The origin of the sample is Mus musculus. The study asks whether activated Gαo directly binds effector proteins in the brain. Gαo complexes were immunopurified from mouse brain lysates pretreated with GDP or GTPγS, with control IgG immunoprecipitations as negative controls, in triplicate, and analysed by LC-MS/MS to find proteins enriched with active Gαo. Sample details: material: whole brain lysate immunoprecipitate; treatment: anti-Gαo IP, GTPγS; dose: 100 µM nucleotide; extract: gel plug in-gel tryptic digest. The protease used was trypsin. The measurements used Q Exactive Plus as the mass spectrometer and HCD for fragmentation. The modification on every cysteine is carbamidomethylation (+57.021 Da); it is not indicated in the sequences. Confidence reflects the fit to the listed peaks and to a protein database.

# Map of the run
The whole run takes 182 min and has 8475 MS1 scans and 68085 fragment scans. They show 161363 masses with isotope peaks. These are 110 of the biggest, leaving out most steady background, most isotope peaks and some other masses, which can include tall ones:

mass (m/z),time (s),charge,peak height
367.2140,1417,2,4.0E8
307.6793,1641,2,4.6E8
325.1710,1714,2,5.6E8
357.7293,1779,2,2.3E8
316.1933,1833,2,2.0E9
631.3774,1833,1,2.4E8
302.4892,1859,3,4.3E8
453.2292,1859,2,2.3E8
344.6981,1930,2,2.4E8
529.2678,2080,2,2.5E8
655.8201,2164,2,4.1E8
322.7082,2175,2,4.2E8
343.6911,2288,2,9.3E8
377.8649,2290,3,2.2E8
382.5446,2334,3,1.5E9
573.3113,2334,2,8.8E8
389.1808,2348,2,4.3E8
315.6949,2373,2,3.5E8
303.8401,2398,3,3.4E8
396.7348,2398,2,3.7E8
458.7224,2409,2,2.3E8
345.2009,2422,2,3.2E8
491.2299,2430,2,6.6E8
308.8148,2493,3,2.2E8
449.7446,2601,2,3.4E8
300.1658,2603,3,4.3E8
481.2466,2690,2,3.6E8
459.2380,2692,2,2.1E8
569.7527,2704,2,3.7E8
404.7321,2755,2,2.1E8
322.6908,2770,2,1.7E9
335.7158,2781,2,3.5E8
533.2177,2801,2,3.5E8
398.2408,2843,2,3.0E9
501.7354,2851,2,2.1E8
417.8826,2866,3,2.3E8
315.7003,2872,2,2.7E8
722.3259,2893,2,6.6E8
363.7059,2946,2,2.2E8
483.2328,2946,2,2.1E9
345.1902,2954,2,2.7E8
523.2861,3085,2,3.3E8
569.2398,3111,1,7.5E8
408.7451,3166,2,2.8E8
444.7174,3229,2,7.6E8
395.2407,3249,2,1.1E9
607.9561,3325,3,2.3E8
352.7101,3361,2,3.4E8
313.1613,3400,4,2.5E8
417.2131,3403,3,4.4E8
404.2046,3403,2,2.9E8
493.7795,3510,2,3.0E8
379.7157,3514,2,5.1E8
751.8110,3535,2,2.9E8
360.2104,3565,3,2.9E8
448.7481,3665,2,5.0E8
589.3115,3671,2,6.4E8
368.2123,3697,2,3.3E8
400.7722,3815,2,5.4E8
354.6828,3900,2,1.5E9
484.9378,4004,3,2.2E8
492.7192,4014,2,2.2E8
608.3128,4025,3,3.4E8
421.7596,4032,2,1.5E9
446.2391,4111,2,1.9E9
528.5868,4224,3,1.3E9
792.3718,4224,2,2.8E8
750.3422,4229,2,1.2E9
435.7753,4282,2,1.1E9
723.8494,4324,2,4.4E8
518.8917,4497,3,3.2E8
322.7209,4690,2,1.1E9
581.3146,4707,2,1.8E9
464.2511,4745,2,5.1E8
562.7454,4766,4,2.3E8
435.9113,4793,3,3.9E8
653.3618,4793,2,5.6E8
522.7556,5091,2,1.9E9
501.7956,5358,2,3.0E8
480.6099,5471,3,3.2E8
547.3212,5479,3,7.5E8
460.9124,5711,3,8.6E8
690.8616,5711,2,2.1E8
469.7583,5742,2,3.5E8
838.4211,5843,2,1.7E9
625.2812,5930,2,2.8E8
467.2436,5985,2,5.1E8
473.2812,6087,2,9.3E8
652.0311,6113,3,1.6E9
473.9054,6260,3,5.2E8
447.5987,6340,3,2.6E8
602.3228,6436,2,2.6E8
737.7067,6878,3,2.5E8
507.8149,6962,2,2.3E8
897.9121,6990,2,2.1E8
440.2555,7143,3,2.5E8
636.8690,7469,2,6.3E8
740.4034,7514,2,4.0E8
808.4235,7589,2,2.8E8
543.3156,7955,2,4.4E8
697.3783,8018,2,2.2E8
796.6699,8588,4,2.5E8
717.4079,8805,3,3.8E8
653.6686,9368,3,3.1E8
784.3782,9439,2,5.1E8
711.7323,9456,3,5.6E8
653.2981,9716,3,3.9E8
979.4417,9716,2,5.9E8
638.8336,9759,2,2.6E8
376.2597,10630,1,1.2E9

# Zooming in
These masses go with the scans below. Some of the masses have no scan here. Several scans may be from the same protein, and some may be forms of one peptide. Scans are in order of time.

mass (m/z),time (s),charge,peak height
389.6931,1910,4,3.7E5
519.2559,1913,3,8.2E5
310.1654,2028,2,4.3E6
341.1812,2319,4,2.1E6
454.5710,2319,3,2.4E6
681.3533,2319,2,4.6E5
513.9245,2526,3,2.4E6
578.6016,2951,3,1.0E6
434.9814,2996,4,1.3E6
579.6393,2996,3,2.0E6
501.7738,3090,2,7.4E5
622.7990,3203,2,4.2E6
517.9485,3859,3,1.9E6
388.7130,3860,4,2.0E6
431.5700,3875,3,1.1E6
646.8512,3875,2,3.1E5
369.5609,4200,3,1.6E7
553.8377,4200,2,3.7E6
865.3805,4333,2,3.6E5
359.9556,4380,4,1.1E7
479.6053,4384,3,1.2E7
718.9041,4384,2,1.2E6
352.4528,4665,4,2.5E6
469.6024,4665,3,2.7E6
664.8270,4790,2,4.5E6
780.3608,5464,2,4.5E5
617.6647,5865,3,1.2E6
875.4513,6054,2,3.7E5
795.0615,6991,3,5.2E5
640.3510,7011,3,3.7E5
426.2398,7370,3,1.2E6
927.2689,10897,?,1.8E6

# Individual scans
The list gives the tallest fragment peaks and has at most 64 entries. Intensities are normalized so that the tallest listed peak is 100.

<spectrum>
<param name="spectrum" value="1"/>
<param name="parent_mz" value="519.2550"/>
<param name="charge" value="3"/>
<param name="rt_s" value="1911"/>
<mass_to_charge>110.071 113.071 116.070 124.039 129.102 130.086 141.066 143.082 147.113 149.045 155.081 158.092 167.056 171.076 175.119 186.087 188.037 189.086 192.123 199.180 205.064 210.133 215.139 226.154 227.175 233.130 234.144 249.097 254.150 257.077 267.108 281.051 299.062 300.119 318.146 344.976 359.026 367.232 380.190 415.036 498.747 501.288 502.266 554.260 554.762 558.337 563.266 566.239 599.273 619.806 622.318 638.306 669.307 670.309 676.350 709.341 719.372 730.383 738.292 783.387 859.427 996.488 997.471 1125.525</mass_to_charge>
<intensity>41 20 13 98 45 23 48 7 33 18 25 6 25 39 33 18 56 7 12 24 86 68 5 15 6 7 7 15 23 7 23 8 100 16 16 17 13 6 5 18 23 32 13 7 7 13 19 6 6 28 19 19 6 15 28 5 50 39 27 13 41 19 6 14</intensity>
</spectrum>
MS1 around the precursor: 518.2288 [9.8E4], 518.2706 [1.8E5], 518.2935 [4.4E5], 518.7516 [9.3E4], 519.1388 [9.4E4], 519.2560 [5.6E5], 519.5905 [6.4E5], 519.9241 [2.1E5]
Suggested sequence: GM(ox)IIEHEGDRPASK
P(correct): 99%
Protein: Sodium/calcium exchanger 1 (Slc8a1, P70414)
Peak labels: 110.071 (imm. H), 129.102 (y1-H2O), 130.086 (y1-NH3), 141.066 (b2-CH4SO), 147.113 (y1), 205.064 (b2), 234.144 (y2), 254.150 (b3-CH4SO), 318.146 (b3), 367.232 (b4-CH4SO), 380.190 (internal IEH), 498.747 (y9^2), 554.260 (y10-H2O^2), 554.762 (y10-H2O^2 13C), 558.337 (y5), 563.266 (y10^2), 619.806 (y11^2), 676.350 (y12^2), 730.383 (y7), 859.427 (y8), 996.488 (y9), 1125.525 (y10)

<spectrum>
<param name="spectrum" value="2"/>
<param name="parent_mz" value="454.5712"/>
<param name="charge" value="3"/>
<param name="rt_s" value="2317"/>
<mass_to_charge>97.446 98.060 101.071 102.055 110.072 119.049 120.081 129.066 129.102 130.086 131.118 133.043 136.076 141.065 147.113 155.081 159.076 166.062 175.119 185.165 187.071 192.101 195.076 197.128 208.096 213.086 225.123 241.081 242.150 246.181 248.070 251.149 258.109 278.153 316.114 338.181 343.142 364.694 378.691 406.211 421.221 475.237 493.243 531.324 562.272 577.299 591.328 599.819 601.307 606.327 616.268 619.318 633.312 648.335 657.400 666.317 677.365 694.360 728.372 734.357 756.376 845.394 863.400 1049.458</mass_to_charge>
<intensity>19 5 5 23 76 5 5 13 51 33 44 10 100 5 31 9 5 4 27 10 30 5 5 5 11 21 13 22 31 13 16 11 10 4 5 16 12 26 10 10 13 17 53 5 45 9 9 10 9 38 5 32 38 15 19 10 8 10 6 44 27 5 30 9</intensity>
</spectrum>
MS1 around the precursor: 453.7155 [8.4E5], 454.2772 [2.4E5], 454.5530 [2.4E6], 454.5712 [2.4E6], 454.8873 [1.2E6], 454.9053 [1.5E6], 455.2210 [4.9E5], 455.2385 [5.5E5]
Suggested sequence: YTRPTHLSCVK
P(correct): 99%
Protein: Microtubule-associated protein 2 (Map2, P20357)
Peak labels: 110.072 (imm. H), 129.102 (y1-H2O), 130.086 (y1-NH3), 133.043 (imm. C(cam)), 136.076 (imm. Y), 147.113 (y1), 246.181 (y2), 378.691 (b6^2), 406.211 (y3), 421.221 (b3), 475.237 (y4-H2O), 493.243 (y4), 591.328 (a5), 599.819 (y10^2), 601.307 (b5-H2O), 606.327 (y5), 619.318 (b5), 756.376 (b6)
Another precursor seems to contribute: LQAGEETASHYR (3+, m/z 454.55): 175.119 (y1), 242.150 (b2), 338.181 (y2), 562.272 (y4), 633.312 (y5), 734.357 (y6), 863.400 (y7), 1049.458 (y9)

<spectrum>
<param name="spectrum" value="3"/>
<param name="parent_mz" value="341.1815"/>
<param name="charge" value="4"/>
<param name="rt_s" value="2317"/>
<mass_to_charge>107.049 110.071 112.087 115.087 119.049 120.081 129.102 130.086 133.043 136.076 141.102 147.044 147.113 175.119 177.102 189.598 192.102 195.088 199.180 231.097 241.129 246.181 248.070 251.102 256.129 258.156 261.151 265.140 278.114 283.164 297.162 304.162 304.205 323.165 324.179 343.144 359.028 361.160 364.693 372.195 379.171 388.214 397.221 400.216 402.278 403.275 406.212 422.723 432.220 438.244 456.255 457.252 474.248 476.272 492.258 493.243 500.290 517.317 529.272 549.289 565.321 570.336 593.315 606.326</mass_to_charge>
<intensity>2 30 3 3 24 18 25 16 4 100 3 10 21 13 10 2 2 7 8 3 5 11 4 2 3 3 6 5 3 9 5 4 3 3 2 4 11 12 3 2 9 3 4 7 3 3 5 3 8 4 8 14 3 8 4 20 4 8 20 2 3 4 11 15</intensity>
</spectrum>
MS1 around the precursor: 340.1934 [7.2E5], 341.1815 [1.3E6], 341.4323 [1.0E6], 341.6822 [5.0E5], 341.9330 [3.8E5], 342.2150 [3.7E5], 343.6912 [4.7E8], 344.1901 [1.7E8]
The same neutral mass as scan 2, in a different charge state and at about the same time. Recurring here: scan 2's y1, y2, y3, y4 and y5.
Suggested sequence: YTRPTHLSCVK
P(correct): 99%
Protein: Microtubule-associated protein 2 (Map2, P20357)
Peak labels: 110.071 (imm. H), 112.087 (imm. R-NH3), 129.102 (y1-H2O), 130.086 (y1-NH3), 133.043 (imm. C(cam)), 136.076 (imm. Y), 147.113 (y1), 246.181 (y2), 248.070 (internal SC), 258.156 (internal TR), 372.195 (y6^2), 400.216 (y10^3), 406.212 (y3), 422.723 (y7^2), 456.255 (internal TRPT), 493.243 (y4), 606.326 (y5)

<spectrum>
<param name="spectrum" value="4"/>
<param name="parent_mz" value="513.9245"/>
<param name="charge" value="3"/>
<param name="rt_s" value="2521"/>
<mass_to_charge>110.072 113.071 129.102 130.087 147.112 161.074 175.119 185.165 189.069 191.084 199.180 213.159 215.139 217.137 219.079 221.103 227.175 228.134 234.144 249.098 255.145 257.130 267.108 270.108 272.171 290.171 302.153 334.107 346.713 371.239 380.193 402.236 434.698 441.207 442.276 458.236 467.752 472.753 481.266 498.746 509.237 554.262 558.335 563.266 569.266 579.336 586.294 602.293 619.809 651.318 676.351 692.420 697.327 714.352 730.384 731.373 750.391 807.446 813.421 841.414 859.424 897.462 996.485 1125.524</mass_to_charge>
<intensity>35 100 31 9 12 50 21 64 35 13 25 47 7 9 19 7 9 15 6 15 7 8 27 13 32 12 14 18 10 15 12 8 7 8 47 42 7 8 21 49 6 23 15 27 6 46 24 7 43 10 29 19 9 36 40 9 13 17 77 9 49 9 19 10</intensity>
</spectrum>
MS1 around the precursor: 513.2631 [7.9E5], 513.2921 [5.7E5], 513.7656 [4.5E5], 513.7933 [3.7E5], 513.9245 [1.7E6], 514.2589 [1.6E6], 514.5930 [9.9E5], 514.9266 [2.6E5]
Against scan 1, the neutral mass is about 15.99 Da lighter. Shared peaks include that scan's y7, y8, y9, y9^2, y10, y10^2, y11^2 and y12^2. Moved by the same mass: scan 1's b2 to 189.069, b3 to 302.153.
Suggested sequence: GMIIEHEGDRPASK
P(correct): 99%
Protein: Sodium/calcium exchanger 1 (Slc8a1, P70414)
Peak labels: 110.072 (imm. H), 129.102 (y1-H2O), 130.087 (y1-NH3), 147.112 (y1), 161.074 (a2), 189.069 (b2), 234.144 (y2), 302.153 (b3), 380.193 (internal IEH), 402.236 (y4), 498.746 (y9^2), 509.237 (internal IEHE), 554.262 (y10-H2O^2), 558.335 (y5), 563.266 (y10^2), 619.809 (y11^2), 676.351 (y12^2), 697.327 (b13^2), 730.384 (y7), 841.414 (y8-H2O), 859.424 (y8), 996.485 (y9), 1125.524 (y10)

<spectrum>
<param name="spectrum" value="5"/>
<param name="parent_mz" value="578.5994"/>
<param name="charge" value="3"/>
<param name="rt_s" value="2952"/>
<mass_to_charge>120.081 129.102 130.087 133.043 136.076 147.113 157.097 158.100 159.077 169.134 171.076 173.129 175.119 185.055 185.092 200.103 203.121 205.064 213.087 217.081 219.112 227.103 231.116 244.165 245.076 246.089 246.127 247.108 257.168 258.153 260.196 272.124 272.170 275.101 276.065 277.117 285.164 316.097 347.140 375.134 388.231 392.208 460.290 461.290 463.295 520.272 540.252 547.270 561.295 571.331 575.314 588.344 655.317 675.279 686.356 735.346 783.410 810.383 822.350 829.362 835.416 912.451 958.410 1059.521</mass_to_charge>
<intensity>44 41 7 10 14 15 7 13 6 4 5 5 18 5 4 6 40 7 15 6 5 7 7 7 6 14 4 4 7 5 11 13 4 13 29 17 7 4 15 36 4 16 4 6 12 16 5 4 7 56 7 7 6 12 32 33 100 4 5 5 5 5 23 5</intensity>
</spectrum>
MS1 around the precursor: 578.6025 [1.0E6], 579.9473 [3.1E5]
Suggested sequence: VGDAQGM(ox)FEPDGGGRPK
P(correct): 99%
Protein: Sodium/calcium exchanger 2 (Slc8a2, Q8K596)
Peak labels: 120.081 (imm. F), 129.102 (a2), 130.087 (y1-NH3), 147.113 (y1), 157.097 (b2), 185.092 (internal PD-CO), 200.103 (internal AQ), 205.064 (internal GM(ox)), 213.087 (internal PD), 227.103 (internal EP), 244.165 (y2), 272.124 (b3), 277.117 (internal FE), 392.208 (y8^2), 540.252 (internal PDGGGR), 571.331 (y6), 675.279 (b7), 686.356 (y7), 783.410 (y8), 822.350 (b8), 912.451 (y9), 1059.521 (y10)

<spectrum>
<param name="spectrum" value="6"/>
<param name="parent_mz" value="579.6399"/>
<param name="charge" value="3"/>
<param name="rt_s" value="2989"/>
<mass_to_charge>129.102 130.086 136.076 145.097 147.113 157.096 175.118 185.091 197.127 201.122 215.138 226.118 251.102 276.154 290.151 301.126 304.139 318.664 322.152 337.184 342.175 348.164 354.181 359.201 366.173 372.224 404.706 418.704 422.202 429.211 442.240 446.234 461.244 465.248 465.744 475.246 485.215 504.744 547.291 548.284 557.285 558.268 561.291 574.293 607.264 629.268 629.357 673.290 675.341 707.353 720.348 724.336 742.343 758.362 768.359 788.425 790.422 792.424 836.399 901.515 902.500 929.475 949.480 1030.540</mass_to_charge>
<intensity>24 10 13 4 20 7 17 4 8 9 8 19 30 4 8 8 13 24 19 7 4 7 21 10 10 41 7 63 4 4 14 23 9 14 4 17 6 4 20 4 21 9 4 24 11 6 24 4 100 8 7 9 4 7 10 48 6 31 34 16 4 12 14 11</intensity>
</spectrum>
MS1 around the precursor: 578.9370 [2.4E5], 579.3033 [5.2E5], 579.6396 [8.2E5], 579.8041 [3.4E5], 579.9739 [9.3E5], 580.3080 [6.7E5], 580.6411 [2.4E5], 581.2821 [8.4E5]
Suggested sequence: ARVDHGAEIITQSPSR
P(correct): 99%
Protein: Microtubule-associated protein 2 (Map2, P20357)
Peak labels: 157.096 (internal SP-CO), 175.118 (y1), 185.091 (internal SP), 197.127 (internal IT-H2O), 215.138 (internal IT), 290.151 (b5^2), 318.664 (b6^2), 342.175 (y3-NH3), 354.181 (b7^2), 359.201 (y3), 418.704 (b8^2), 429.211 (y4-NH3), 442.240 (b4), 446.234 (y4), 475.246 (b9^2), 561.291 (b5-H2O), 574.293 (y5), 675.341 (y6), 707.353 (b7), 788.425 (y7), 836.399 (b8), 901.515 (y8), 949.480 (b9), 1030.540 (y9)

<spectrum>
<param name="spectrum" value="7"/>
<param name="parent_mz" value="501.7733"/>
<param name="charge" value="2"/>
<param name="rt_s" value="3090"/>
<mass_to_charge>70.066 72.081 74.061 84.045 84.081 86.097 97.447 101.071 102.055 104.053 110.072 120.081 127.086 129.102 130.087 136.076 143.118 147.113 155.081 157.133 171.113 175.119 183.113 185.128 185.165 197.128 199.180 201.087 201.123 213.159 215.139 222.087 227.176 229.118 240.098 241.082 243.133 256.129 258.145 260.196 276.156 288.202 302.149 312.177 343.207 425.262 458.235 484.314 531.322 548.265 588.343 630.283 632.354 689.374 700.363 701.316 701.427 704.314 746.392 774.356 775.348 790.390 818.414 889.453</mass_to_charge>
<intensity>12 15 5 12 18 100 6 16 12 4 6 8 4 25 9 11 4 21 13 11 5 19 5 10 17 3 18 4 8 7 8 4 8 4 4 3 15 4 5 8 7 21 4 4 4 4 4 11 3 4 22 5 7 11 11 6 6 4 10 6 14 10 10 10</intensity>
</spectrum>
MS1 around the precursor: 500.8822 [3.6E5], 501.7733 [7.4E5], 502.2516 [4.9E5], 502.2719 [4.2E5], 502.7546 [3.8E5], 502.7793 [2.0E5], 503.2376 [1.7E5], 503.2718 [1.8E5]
Suggested sequence: no confident match

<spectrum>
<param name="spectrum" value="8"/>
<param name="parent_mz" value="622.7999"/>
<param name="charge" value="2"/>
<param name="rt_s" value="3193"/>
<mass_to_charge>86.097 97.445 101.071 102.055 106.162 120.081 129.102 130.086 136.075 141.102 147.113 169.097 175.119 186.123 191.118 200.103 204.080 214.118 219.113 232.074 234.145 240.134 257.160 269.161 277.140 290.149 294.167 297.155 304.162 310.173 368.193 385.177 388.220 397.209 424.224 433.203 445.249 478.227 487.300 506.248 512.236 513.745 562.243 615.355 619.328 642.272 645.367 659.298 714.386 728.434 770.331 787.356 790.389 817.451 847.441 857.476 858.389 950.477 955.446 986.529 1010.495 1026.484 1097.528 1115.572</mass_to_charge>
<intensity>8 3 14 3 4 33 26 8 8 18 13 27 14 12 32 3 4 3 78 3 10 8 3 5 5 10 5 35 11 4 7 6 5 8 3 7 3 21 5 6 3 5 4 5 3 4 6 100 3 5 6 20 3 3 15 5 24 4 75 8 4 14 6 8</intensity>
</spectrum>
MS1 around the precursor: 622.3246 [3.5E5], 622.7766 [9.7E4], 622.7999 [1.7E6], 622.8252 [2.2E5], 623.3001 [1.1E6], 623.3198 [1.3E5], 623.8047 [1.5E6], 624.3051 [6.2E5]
Suggested sequence: FAAPAQPEEER
P(correct): 99%
Protein: Microtubule-associated protein 2 (Map2, P20357)
Peak labels: 101.071 (imm. Q), 102.055 (imm. E), 120.081 (imm. F), 141.102 (internal AP-CO), 169.097 (internal AP), 175.119 (y1), 191.118 (a2), 200.103 (internal AQ), 219.113 (b2), 240.134 (internal AAP), 290.149 (b3), 297.155 (internal PAQ), 304.162 (y2), 368.193 (internal APAQ), 385.177 (y6-H2O^2), 433.203 (y3), 478.227 (y8^2), 513.745 (y9^2), 562.243 (y4), 642.272 (y5-NH3), 659.298 (y5), 770.331 (y6-NH3), 787.356 (y6), 858.389 (y7), 955.446 (y8), 1026.484 (y9), 1097.528 (y10)

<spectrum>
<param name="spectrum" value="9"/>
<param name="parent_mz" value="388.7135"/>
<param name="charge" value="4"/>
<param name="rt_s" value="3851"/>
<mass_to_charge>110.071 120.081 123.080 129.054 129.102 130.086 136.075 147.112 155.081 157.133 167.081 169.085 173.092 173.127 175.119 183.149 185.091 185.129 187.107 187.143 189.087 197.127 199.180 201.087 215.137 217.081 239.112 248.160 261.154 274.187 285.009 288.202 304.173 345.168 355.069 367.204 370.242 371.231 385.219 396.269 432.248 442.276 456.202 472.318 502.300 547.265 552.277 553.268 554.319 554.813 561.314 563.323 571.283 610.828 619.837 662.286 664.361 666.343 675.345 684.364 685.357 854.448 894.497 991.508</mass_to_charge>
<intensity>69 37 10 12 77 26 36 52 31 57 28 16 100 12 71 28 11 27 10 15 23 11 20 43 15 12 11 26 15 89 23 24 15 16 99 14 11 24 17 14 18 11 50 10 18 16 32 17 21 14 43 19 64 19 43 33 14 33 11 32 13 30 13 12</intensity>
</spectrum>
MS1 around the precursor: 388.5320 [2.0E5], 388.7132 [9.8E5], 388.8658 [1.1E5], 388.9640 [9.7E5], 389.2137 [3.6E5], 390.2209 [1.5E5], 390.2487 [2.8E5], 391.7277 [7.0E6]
Suggested sequence: IAEMGRPILGEHTK
P(correct): 99%
Protein: Sodium/calcium exchanger 1 (Slc8a1, P70414)
Peak labels: 110.071 (imm. H), 129.102 (y1-H2O), 130.086 (y1-NH3), 147.112 (y1), 157.133 (a2), 185.129 (b2), 248.160 (y2), 345.168 (internal MGR), 367.204 (y3-H2O), 385.219 (y3), 553.268 (y5-H2O), 554.319 (y10^2), 571.283 (y5), 610.828 (y11-H2O^2), 619.837 (y11^2), 684.364 (y6), 894.497 (y8)

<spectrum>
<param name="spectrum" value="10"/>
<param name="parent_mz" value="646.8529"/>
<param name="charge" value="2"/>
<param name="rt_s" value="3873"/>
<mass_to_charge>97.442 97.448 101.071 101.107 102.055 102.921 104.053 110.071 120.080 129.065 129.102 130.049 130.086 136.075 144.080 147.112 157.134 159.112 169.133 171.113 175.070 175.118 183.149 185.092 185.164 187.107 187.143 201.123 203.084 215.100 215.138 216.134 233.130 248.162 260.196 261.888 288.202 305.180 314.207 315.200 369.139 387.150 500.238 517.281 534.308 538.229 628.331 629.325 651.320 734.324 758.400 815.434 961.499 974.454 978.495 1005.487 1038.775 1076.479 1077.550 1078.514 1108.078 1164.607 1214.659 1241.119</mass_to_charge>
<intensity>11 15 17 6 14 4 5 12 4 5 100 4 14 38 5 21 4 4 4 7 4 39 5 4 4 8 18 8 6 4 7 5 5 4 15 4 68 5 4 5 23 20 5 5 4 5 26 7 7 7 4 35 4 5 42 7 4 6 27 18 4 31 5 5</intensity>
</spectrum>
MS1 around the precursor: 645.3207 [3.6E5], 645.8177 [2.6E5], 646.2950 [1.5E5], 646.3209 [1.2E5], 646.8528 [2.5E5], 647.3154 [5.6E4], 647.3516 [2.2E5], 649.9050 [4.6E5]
Suggested sequence: KSVYGLQNDIR
P(correct): 99%
Protein: Regulator of G-protein signaling 7 (Rgs7, O54829)
Peak labels: 101.071 (imm. Q), 101.107 (a1), 136.075 (imm. Y), 175.118 (y1), 216.134 (b2), 288.202 (y2), 315.200 (b3), 500.238 (y4-NH3), 517.281 (y4), 758.400 (y6), 815.434 (y7), 978.495 (y8), 1005.487 (b9), 1077.550 (y9), 1164.607 (y10)

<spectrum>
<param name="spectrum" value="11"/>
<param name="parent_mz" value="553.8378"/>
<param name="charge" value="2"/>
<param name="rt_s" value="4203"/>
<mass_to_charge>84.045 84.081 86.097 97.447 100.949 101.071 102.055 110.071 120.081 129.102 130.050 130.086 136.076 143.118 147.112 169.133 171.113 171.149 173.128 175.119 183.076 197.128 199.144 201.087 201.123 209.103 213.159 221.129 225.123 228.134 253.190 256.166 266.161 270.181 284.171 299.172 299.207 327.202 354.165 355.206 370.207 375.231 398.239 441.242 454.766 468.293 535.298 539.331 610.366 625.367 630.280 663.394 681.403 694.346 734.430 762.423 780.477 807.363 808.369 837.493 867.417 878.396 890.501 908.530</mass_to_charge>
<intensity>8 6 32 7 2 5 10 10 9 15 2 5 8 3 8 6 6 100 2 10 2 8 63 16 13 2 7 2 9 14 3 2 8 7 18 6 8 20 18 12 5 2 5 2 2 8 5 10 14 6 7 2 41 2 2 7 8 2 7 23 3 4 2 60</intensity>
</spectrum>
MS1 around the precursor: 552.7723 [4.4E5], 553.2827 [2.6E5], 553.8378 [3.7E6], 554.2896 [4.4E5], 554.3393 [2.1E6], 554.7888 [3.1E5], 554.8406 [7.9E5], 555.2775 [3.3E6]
Suggested sequence: VVAGVAAALAHK
P(correct): 99%
Protein: a variant or close relative of Hemoglobin subunit beta-2 (Hbb-b2, P02089)
Peak labels: 84.081 (imm. K-NH3), 86.097 (imm. L/I), 110.071 (imm. H), 129.102 (y1-H2O), 130.086 (y1-NH3), 143.118 (internal VA-CO), 147.112 (y1), 171.113 (internal VA), 171.149 (a2), 199.144 (b2), 209.103 (internal AH), 228.134 (internal VAG), 256.166 (internal AAL), 266.161 (y2-H2O), 270.181 (b3), 284.171 (y2), 299.172 (internal AGVA), 299.207 (a4), 327.202 (b4), 355.206 (y3), 454.766 (y10^2), 468.293 (y4), 539.331 (y5), 610.366 (y6), 681.403 (y7), 780.477 (y8), 837.493 (y9), 908.530 (y10)

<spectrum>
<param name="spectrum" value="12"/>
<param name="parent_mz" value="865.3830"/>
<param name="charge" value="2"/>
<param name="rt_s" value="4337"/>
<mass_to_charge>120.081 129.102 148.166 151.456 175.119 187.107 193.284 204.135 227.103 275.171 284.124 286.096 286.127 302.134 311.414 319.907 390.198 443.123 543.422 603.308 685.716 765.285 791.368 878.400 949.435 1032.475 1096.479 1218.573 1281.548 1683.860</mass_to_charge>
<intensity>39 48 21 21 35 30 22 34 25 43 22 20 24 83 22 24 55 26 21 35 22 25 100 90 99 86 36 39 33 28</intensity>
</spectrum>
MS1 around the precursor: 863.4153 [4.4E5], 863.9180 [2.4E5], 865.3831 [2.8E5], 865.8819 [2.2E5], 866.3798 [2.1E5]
Suggested sequence: VSDFGQM(ox)ASGMNVDAGK
P(correct): 99%
Protein: Microtubule-associated protein 2 (Map2, P20357)
Peak labels: 120.081 (imm. F), 129.102 (y1-H2O), 187.107 (b2), 204.135 (y2), 275.171 (y3), 284.124 (b3-H2O), 302.134 (b3), 390.198 (y4), 603.308 (y6), 791.368 (y8), 878.400 (y9), 949.435 (y10), 1032.475 (y11-CH4SO), 1096.479 (y11), 1281.548 (y13)

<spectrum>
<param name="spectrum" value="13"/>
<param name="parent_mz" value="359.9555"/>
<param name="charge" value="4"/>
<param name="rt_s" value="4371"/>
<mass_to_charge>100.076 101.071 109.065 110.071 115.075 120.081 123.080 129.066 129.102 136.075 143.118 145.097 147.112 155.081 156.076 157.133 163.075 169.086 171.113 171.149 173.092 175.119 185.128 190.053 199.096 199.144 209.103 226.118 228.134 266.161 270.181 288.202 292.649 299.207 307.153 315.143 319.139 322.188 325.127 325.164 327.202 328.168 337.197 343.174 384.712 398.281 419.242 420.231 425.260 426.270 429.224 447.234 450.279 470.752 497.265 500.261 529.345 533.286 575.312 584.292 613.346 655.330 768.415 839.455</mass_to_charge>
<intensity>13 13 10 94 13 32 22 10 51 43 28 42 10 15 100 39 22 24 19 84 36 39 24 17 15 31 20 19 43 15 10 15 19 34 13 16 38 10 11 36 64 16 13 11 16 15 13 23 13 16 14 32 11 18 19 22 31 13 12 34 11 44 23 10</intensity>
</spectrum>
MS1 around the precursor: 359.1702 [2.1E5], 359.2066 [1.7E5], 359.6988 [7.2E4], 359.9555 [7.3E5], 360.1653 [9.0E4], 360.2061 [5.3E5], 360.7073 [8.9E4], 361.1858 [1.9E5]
Suggested sequence: VVAGVATALAHKYH
P(correct): 99%
Protein: Hemoglobin subunit beta-2 (Hbb-b2, P02089) (or a close relative)
Peak labels: 101.071 (internal AG-CO), 110.071 (imm. H), 129.066 (internal AG), 136.075 (imm. Y), 143.118 (internal VA-CO), 145.097 (internal AT-CO), 155.081 (internal AT-H2O), 156.076 (y1), 157.133 (internal AL-CO), 171.113 (internal VA), 171.149 (a2), 173.092 (internal AT), 185.128 (internal AL), 199.144 (b2), 209.103 (internal AH), 228.134 (internal VAG), 266.161 (internal HK), 270.181 (b3), 292.649 (y4^2), 299.207 (a4), 319.139 (y2), 322.188 (internal LAH), 327.202 (b4), 328.168 (y5^2), 337.197 (internal AHK), 384.712 (y6^2), 420.231 (y7^2), 426.270 (b5), 429.224 (y3-H2O), 447.234 (y3), 450.279 (internal LAHK), 470.752 (y8^2), 497.265 (y9-H2O^2), 500.261 (internal AHKY), 575.312 (y11-H2O^2), 584.292 (y4), 655.330 (y5), 768.415 (y6), 839.455 (y7)

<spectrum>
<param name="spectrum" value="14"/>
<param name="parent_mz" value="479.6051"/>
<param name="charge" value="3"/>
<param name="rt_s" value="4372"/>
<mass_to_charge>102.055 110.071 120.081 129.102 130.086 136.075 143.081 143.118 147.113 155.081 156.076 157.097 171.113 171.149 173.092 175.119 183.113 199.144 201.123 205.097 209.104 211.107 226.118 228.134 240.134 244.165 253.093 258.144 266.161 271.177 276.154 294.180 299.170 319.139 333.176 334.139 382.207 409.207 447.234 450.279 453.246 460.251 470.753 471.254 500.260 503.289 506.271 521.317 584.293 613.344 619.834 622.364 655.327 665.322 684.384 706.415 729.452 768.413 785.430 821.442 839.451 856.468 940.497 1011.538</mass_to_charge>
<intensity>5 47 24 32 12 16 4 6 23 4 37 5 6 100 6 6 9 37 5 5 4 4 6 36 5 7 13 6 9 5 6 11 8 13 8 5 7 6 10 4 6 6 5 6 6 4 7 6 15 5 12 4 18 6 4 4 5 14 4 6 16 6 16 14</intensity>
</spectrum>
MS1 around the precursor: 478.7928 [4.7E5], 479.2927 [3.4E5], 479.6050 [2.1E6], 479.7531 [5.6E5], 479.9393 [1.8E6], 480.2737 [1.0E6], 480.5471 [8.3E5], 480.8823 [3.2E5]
The same neutral mass as scan 13, at another charge and at about the same time. Shared peaks include scan 13's y1, y2, y3, y4, y5, y6, y7 and y8^2.
Suggested sequence: VVAGVATALAHKYH
P(correct): 99%
Protein: Hemoglobin subunit beta-2 (Hbb-b2, P02089) (or a close relative)
Peak labels: 110.071 (imm. H), 129.102 (internal GV-CO), 136.075 (imm. Y), 143.118 (internal VA-CO), 155.081 (internal AT-H2O), 156.076 (y1), 157.097 (internal GV), 171.113 (internal VA), 171.149 (a2), 173.092 (internal AT), 199.144 (b2), 209.104 (internal AH), 228.134 (internal VAG), 266.161 (internal HK), 299.170 (internal AGVA), 319.139 (y2), 447.234 (y3), 450.279 (internal LAHK), 470.753 (y8^2), 471.254 (y8^2 13C), 500.260 (internal AHKY), 506.271 (y9^2), 584.293 (y4), 619.834 (y12^2), 655.327 (y5), 768.413 (y6), 839.451 (y7), 940.497 (y8), 1011.538 (y9)

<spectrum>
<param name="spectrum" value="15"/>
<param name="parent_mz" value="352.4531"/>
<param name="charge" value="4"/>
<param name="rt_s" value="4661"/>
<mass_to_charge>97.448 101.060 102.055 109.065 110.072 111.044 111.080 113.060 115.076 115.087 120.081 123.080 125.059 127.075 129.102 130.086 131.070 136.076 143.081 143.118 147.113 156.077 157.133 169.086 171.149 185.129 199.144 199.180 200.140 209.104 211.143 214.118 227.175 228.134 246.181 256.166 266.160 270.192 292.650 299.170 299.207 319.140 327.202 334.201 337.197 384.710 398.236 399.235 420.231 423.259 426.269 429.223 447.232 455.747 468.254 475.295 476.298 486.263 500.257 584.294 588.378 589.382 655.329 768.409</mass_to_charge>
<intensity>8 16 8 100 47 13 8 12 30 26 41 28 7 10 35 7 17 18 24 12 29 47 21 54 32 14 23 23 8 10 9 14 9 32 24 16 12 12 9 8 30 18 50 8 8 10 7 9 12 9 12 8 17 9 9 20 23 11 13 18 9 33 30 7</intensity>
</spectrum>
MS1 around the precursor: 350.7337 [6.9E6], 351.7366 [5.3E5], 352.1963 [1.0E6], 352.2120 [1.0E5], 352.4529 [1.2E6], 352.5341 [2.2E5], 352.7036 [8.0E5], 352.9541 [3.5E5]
Relative to scan 11, this peptide measures about 300.12 Da heavier. Recurring here: that scan's b2 and b4. Moved by the same mass: that scan's y1 to 447.232 (y3 here), y2 to 584.294 (y4 here), y3 to 655.329 (y5 here), y4 to 768.409 (y6 here).
Suggested sequence: VVAGVAAALAHKYH
P(correct): 99%
Protein: a variant or close relative of Hemoglobin subunit beta-2 (Hbb-b2, P02089)
Peak labels: 110.072 (imm. H), 136.076 (imm. Y), 156.077 (y1), 171.149 (a2), 199.144 (b2), 214.118 (internal AAA), 228.134 (internal VAG), 256.166 (internal AAL), 292.650 (y4^2), 299.170 (internal AGVA), 299.207 (a4), 319.140 (y2), 327.202 (b4), 337.197 (internal AHK), 384.710 (y6^2), 420.231 (y7^2), 426.269 (b5), 429.223 (y3-H2O), 447.232 (y3), 455.747 (y8^2), 500.257 (internal AHKY), 584.294 (y4), 655.329 (y5), 768.409 (y6)

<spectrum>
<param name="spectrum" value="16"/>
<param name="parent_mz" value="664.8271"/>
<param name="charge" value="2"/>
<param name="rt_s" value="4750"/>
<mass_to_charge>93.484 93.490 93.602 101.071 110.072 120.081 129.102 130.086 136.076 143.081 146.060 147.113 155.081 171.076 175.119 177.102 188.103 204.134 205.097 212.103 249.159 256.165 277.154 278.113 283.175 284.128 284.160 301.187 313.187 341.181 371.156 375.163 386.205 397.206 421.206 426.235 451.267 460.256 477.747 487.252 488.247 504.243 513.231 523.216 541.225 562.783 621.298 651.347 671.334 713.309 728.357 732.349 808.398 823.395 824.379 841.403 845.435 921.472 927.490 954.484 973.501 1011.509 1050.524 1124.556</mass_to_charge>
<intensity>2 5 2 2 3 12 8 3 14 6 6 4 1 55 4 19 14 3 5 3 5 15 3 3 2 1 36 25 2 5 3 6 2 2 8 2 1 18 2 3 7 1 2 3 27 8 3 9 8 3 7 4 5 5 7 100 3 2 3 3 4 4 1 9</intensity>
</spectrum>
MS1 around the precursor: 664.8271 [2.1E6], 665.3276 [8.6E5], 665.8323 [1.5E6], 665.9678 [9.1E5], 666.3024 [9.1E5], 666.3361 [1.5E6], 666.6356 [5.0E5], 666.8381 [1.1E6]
Suggested sequence: no confident match

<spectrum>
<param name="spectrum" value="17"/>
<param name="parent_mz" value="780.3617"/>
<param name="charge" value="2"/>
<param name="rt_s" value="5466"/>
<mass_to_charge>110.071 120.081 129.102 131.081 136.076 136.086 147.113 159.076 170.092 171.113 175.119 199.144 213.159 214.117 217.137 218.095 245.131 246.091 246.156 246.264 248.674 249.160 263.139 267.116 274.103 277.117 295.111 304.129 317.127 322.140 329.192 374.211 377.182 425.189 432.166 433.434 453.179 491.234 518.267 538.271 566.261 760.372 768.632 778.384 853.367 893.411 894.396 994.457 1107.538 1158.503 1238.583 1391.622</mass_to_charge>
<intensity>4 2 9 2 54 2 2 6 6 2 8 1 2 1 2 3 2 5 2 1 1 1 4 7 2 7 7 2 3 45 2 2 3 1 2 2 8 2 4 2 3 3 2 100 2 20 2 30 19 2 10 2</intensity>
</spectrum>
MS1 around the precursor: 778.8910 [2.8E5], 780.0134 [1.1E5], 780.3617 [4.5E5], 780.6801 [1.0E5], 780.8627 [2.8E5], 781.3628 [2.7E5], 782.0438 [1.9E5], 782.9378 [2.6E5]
Suggested sequence: SAYMLTDPYGSQAR
P(correct): 99%
Protein: Proline-rich transmembrane protein 3 (Prrt3, Q6PE13)
Peak labels: 131.081 (a2), 136.076 (imm. Y), 159.076 (b2), 175.119 (y1), 217.137 (internal ML-CO), 245.131 (internal ML), 246.156 (y2), 267.116 (internal YM-CO), 295.111 (internal YM), 304.129 (b3-H2O), 322.140 (b3), 374.211 (y3), 453.179 (b4), 518.267 (y5), 538.271 (a5), 566.261 (b5), 760.372 (y7-H2O), 778.384 (y7), 893.411 (y8), 994.457 (y9), 1107.538 (y10), 1238.583 (y11)

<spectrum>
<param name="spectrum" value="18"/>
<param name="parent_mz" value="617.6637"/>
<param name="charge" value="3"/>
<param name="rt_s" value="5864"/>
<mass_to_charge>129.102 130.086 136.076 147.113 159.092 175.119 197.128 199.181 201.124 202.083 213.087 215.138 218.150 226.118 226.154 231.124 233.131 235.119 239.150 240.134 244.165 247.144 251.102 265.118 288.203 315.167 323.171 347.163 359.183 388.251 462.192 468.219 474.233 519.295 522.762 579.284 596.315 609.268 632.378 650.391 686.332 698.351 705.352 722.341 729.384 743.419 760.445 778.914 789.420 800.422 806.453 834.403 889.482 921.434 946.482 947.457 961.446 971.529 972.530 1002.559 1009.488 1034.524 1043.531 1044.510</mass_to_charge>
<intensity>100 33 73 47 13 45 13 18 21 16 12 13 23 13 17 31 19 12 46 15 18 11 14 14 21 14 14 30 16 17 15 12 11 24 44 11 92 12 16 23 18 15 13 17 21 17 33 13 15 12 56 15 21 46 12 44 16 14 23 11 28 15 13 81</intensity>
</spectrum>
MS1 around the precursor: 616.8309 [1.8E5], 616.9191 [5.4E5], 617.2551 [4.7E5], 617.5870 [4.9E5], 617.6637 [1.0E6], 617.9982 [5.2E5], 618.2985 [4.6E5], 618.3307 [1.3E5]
Suggested sequence: QKHPDKDLEQLMGIAK
P(correct): 99%
Protein: Sodium/calcium exchanger 2 (Slc8a2, Q8K596)
Peak labels: 129.102 (y1-H2O), 130.086 (y1-NH3), 147.113 (y1), 201.124 (y2-NH3), 218.150 (y2), 239.150 (b2-H2O), 240.134 (b2-NH3), 359.183 (b6-NH3^2), 388.251 (y4), 519.295 (y5), 632.378 (y6), 729.384 (y13^2), 743.419 (y7-NH3), 760.445 (y7), 889.482 (y8), 1002.559 (y9)

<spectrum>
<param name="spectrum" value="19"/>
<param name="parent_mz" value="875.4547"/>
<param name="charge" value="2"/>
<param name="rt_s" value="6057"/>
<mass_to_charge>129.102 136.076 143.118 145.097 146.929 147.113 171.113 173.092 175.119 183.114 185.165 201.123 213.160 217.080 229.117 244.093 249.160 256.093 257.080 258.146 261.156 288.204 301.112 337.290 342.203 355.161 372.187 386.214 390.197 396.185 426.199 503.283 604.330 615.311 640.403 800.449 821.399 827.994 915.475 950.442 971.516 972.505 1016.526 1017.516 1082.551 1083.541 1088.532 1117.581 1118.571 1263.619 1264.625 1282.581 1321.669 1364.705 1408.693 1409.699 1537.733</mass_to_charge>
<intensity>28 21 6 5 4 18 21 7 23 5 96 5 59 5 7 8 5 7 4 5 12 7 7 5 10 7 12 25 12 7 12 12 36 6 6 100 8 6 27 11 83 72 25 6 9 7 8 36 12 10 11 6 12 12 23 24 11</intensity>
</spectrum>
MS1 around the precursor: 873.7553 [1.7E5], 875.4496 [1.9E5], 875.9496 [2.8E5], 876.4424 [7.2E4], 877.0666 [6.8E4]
Suggested sequence: LVESGFTTDPVTIENK
P(correct): 90%
Protein: Immunoglobulin heavy constant mu (Ighm, P01872)
Peak labels: 129.102 (y1-H2O), 147.113 (y1), 183.114 (internal VT-H2O), 185.165 (a2), 201.123 (internal VT), 213.160 (b2), 217.080 (internal ES), 229.117 (internal VE), 244.093 (internal EN), 261.156 (y2), 342.203 (b3), 372.187 (y3-H2O), 390.197 (y3), 503.283 (y4), 604.330 (y5), 615.311 (b6-H2O), 800.449 (y7), 915.475 (y8), 950.442 (b9), 1016.526 (y9), 1117.581 (y10), 1321.669 (y12), 1408.693 (y13), 1409.699 (y13 13C), 1537.733 (y14)

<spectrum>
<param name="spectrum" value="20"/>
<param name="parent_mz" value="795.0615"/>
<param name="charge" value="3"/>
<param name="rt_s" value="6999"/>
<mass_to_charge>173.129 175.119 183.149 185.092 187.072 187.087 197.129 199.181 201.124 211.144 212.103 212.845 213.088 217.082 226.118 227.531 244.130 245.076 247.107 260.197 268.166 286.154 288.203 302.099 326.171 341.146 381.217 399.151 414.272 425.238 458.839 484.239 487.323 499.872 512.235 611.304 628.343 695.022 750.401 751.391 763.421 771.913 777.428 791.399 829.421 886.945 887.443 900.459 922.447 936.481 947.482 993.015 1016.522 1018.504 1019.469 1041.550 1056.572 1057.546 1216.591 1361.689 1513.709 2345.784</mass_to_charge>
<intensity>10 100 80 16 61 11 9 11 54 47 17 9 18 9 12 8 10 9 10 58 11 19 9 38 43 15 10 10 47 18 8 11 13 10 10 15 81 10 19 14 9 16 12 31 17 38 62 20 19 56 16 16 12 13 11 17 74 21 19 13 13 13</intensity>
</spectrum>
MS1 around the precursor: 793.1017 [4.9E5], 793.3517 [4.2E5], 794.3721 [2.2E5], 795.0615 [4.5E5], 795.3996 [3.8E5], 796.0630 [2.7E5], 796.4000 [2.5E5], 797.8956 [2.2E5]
Suggested sequence: GEDPLVDDQNERDINSVAGVLK
P(correct): 90%
Protein: SLIT-ROBO Rho GTPase-activating protein 3 (Srgap3, Q812A2)
Peak labels: 187.072 (b2), 260.197 (y2), 302.099 (b3), 326.171 (internal DPL), 399.151 (b4), 425.238 (internal DPLV), 484.239 (a5), 487.323 (y5), 512.235 (b5), 611.304 (b6), 771.913 (y14^2), 829.421 (y15^2), 886.945 (y16^2), 887.443 (y16^2 13C), 936.481 (y17^2), 993.015 (y18^2), 1041.550 (y19^2)

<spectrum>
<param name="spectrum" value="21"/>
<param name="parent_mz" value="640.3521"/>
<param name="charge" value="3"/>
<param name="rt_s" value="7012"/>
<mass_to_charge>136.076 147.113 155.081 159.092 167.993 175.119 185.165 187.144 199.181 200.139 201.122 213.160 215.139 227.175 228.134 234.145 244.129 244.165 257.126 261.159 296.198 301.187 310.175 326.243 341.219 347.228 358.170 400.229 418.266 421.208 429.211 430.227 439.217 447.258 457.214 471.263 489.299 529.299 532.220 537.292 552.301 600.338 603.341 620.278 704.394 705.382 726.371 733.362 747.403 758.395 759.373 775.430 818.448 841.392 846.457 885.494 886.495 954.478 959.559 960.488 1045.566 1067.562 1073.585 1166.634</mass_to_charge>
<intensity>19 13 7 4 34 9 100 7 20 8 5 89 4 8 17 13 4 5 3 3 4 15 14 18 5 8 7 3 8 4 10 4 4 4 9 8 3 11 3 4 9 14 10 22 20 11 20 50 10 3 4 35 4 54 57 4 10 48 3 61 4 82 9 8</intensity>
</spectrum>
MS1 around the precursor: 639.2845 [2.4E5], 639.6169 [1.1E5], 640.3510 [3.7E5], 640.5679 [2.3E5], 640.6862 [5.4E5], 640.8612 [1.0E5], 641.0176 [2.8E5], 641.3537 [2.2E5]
Suggested sequence: ARNDYLLNLAATNAAISK
P(correct): 99%
Protein: SLIT-ROBO Rho GTPase-activating protein 3 (Srgap3, Q812A2)
Peak labels: 136.076 (imm. Y), 147.113 (y1), 201.122 (y4-NH3^2), 234.145 (y2), 244.129 (internal AAT), 257.126 (internal NAA), 341.219 (internal LLN), 347.228 (y3), 358.170 (internal AATN), 418.266 (y4), 457.214 (b4), 489.299 (y5), 537.292 (b9^2), 603.341 (y6), 620.278 (b5), 704.394 (y7), 733.362 (b6), 758.395 (y8-NH3), 775.430 (y8), 959.559 (y10), 960.488 (b8)

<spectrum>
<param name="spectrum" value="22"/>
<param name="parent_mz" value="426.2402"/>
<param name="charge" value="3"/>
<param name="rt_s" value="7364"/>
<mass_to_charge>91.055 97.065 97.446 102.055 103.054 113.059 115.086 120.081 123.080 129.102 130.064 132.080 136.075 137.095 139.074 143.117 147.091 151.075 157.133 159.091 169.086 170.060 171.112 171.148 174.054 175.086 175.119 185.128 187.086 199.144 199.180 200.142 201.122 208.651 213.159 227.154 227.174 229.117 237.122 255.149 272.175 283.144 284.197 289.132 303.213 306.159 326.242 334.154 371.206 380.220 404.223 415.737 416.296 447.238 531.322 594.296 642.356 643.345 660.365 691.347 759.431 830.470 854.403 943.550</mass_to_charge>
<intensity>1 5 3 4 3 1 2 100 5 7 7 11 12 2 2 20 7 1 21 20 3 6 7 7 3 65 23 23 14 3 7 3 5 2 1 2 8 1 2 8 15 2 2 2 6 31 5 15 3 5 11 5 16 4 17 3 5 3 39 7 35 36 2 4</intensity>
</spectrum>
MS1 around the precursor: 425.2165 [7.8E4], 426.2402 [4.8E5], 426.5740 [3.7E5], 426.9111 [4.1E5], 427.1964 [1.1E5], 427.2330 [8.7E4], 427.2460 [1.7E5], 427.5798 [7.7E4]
Suggested sequence: FWLAVEDLKR
P(correct): 99%
Protein: Regulator of G-protein signaling 7 (Rgs7, O54829)
Peak labels: 102.055 (imm. E), 120.081 (imm. F), 143.117 (internal AV-CO), 157.133 (internal LA-CO), 159.091 (imm. W), 171.112 (internal AV), 175.119 (y1), 185.128 (internal LA), 200.142 (y3-NH3^2), 201.122 (internal VE-CO), 208.651 (y3^2), 229.117 (internal VE), 284.197 (internal LAV), 303.213 (y2), 306.159 (a2), 334.154 (b2), 371.206 (internal WLA), 380.220 (y6^2), 415.737 (y7^2), 416.296 (y3), 447.238 (b3), 531.322 (y4), 642.356 (y5-H2O), 643.345 (y5-NH3), 660.365 (y5), 759.431 (y6), 830.470 (y7), 943.550 (y8)

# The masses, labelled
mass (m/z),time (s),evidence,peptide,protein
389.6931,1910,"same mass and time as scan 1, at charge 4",GM(ox)IIEHEGDRPASK,Slc8a1
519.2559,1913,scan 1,GM(ox)IIEHEGDRPASK,Slc8a1
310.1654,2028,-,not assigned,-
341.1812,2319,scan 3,YTRPTHLSCVK,Map2
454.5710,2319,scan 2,YTRPTHLSCVK,Map2
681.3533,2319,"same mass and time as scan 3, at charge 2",YTRPTHLSCVK,Map2
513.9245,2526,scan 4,GMIIEHEGDRPASK,Slc8a1
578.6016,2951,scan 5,VGDAQGM(ox)FEPDGGGRPK,Slc8a2
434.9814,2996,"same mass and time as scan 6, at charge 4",ARVDHGAEIITQSPSR,Map2
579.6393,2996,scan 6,ARVDHGAEIITQSPSR,Map2
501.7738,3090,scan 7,not assigned,-
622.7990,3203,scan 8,FAAPAQPEEER,Map2
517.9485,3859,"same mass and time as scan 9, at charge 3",IAEMGRPILGEHTK,Slc8a1
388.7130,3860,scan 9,IAEMGRPILGEHTK,Slc8a1
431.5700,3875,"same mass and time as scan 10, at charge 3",KSVYGLQNDIR,Rgs7
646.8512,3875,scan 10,KSVYGLQNDIR,Rgs7
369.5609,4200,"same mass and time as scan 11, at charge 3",VVAGVAAALAHK,a variant or close relative of Hbb-b2
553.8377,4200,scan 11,VVAGVAAALAHK,a variant or close relative of Hbb-b2
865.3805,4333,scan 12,VSDFGQM(ox)ASGMNVDAGK,Map2
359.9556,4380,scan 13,VVAGVATALAHKYH,Hbb-b2 (or a close relative)
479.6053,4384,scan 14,VVAGVATALAHKYH,Hbb-b2 (or a close relative)
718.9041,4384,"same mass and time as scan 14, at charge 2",VVAGVATALAHKYH,Hbb-b2 (or a close relative)
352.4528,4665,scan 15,VVAGVAAALAHKYH,a variant or close relative of Hbb-b2
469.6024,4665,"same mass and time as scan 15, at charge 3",VVAGVAAALAHKYH,a variant or close relative of Hbb-b2
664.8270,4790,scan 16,not assigned,-
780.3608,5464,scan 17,SAYMLTDPYGSQAR,Prrt3
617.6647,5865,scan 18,QKHPDKDLEQLMGIAK,Slc8a2
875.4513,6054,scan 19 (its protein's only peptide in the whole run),LVESGFTTDPVTIENK,Ighm (rests on one peptide)
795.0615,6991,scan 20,GEDPLVDDQNERDINSVAGVLK,Srgap3
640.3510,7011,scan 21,ARNDYLLNLAATNAAISK,Srgap3
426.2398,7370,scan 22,FWLAVEDLKR,Rgs7
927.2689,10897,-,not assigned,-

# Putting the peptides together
- Scans 1, 4 and 9: 2 peptides of Sodium/calcium exchanger 1 (Slc8a1, P70414). These scans cover residues 270-283 and 695-708 of its 970 residues.
- Scans 2, 3, 6, 8 and 12: 4 peptides of Microtubule-associated protein 2 (Map2, P20357). These scans cover residues 1056-1072, 1317-1327, 1498-1508 and 1771-1786 of its 1828 residues.
- Scans 5 and 18: 2 peptides of Sodium/calcium exchanger 2 (Slc8a2, Q8K596). These scans cover residues 324-339 and 487-503 of its 921 residues.
- Scans 10 and 22: 2 peptides of Regulator of G-protein signaling 7 (Rgs7, O54829). These scans cover residues 228-238 and 362-371 of its 469 residues.
- Scans 11, 13, 14 and 15: 3 peptides of Hemoglobin subunit beta-2 (Hbb-b2, P02089) or of its close relatives.
- Scans 20 and 21: 2 peptides of SLIT-ROBO Rho GTPase-activating protein 3 (Srgap3, Q812A2). These scans cover residues 239-256 and 560-581 of its 1099 residues.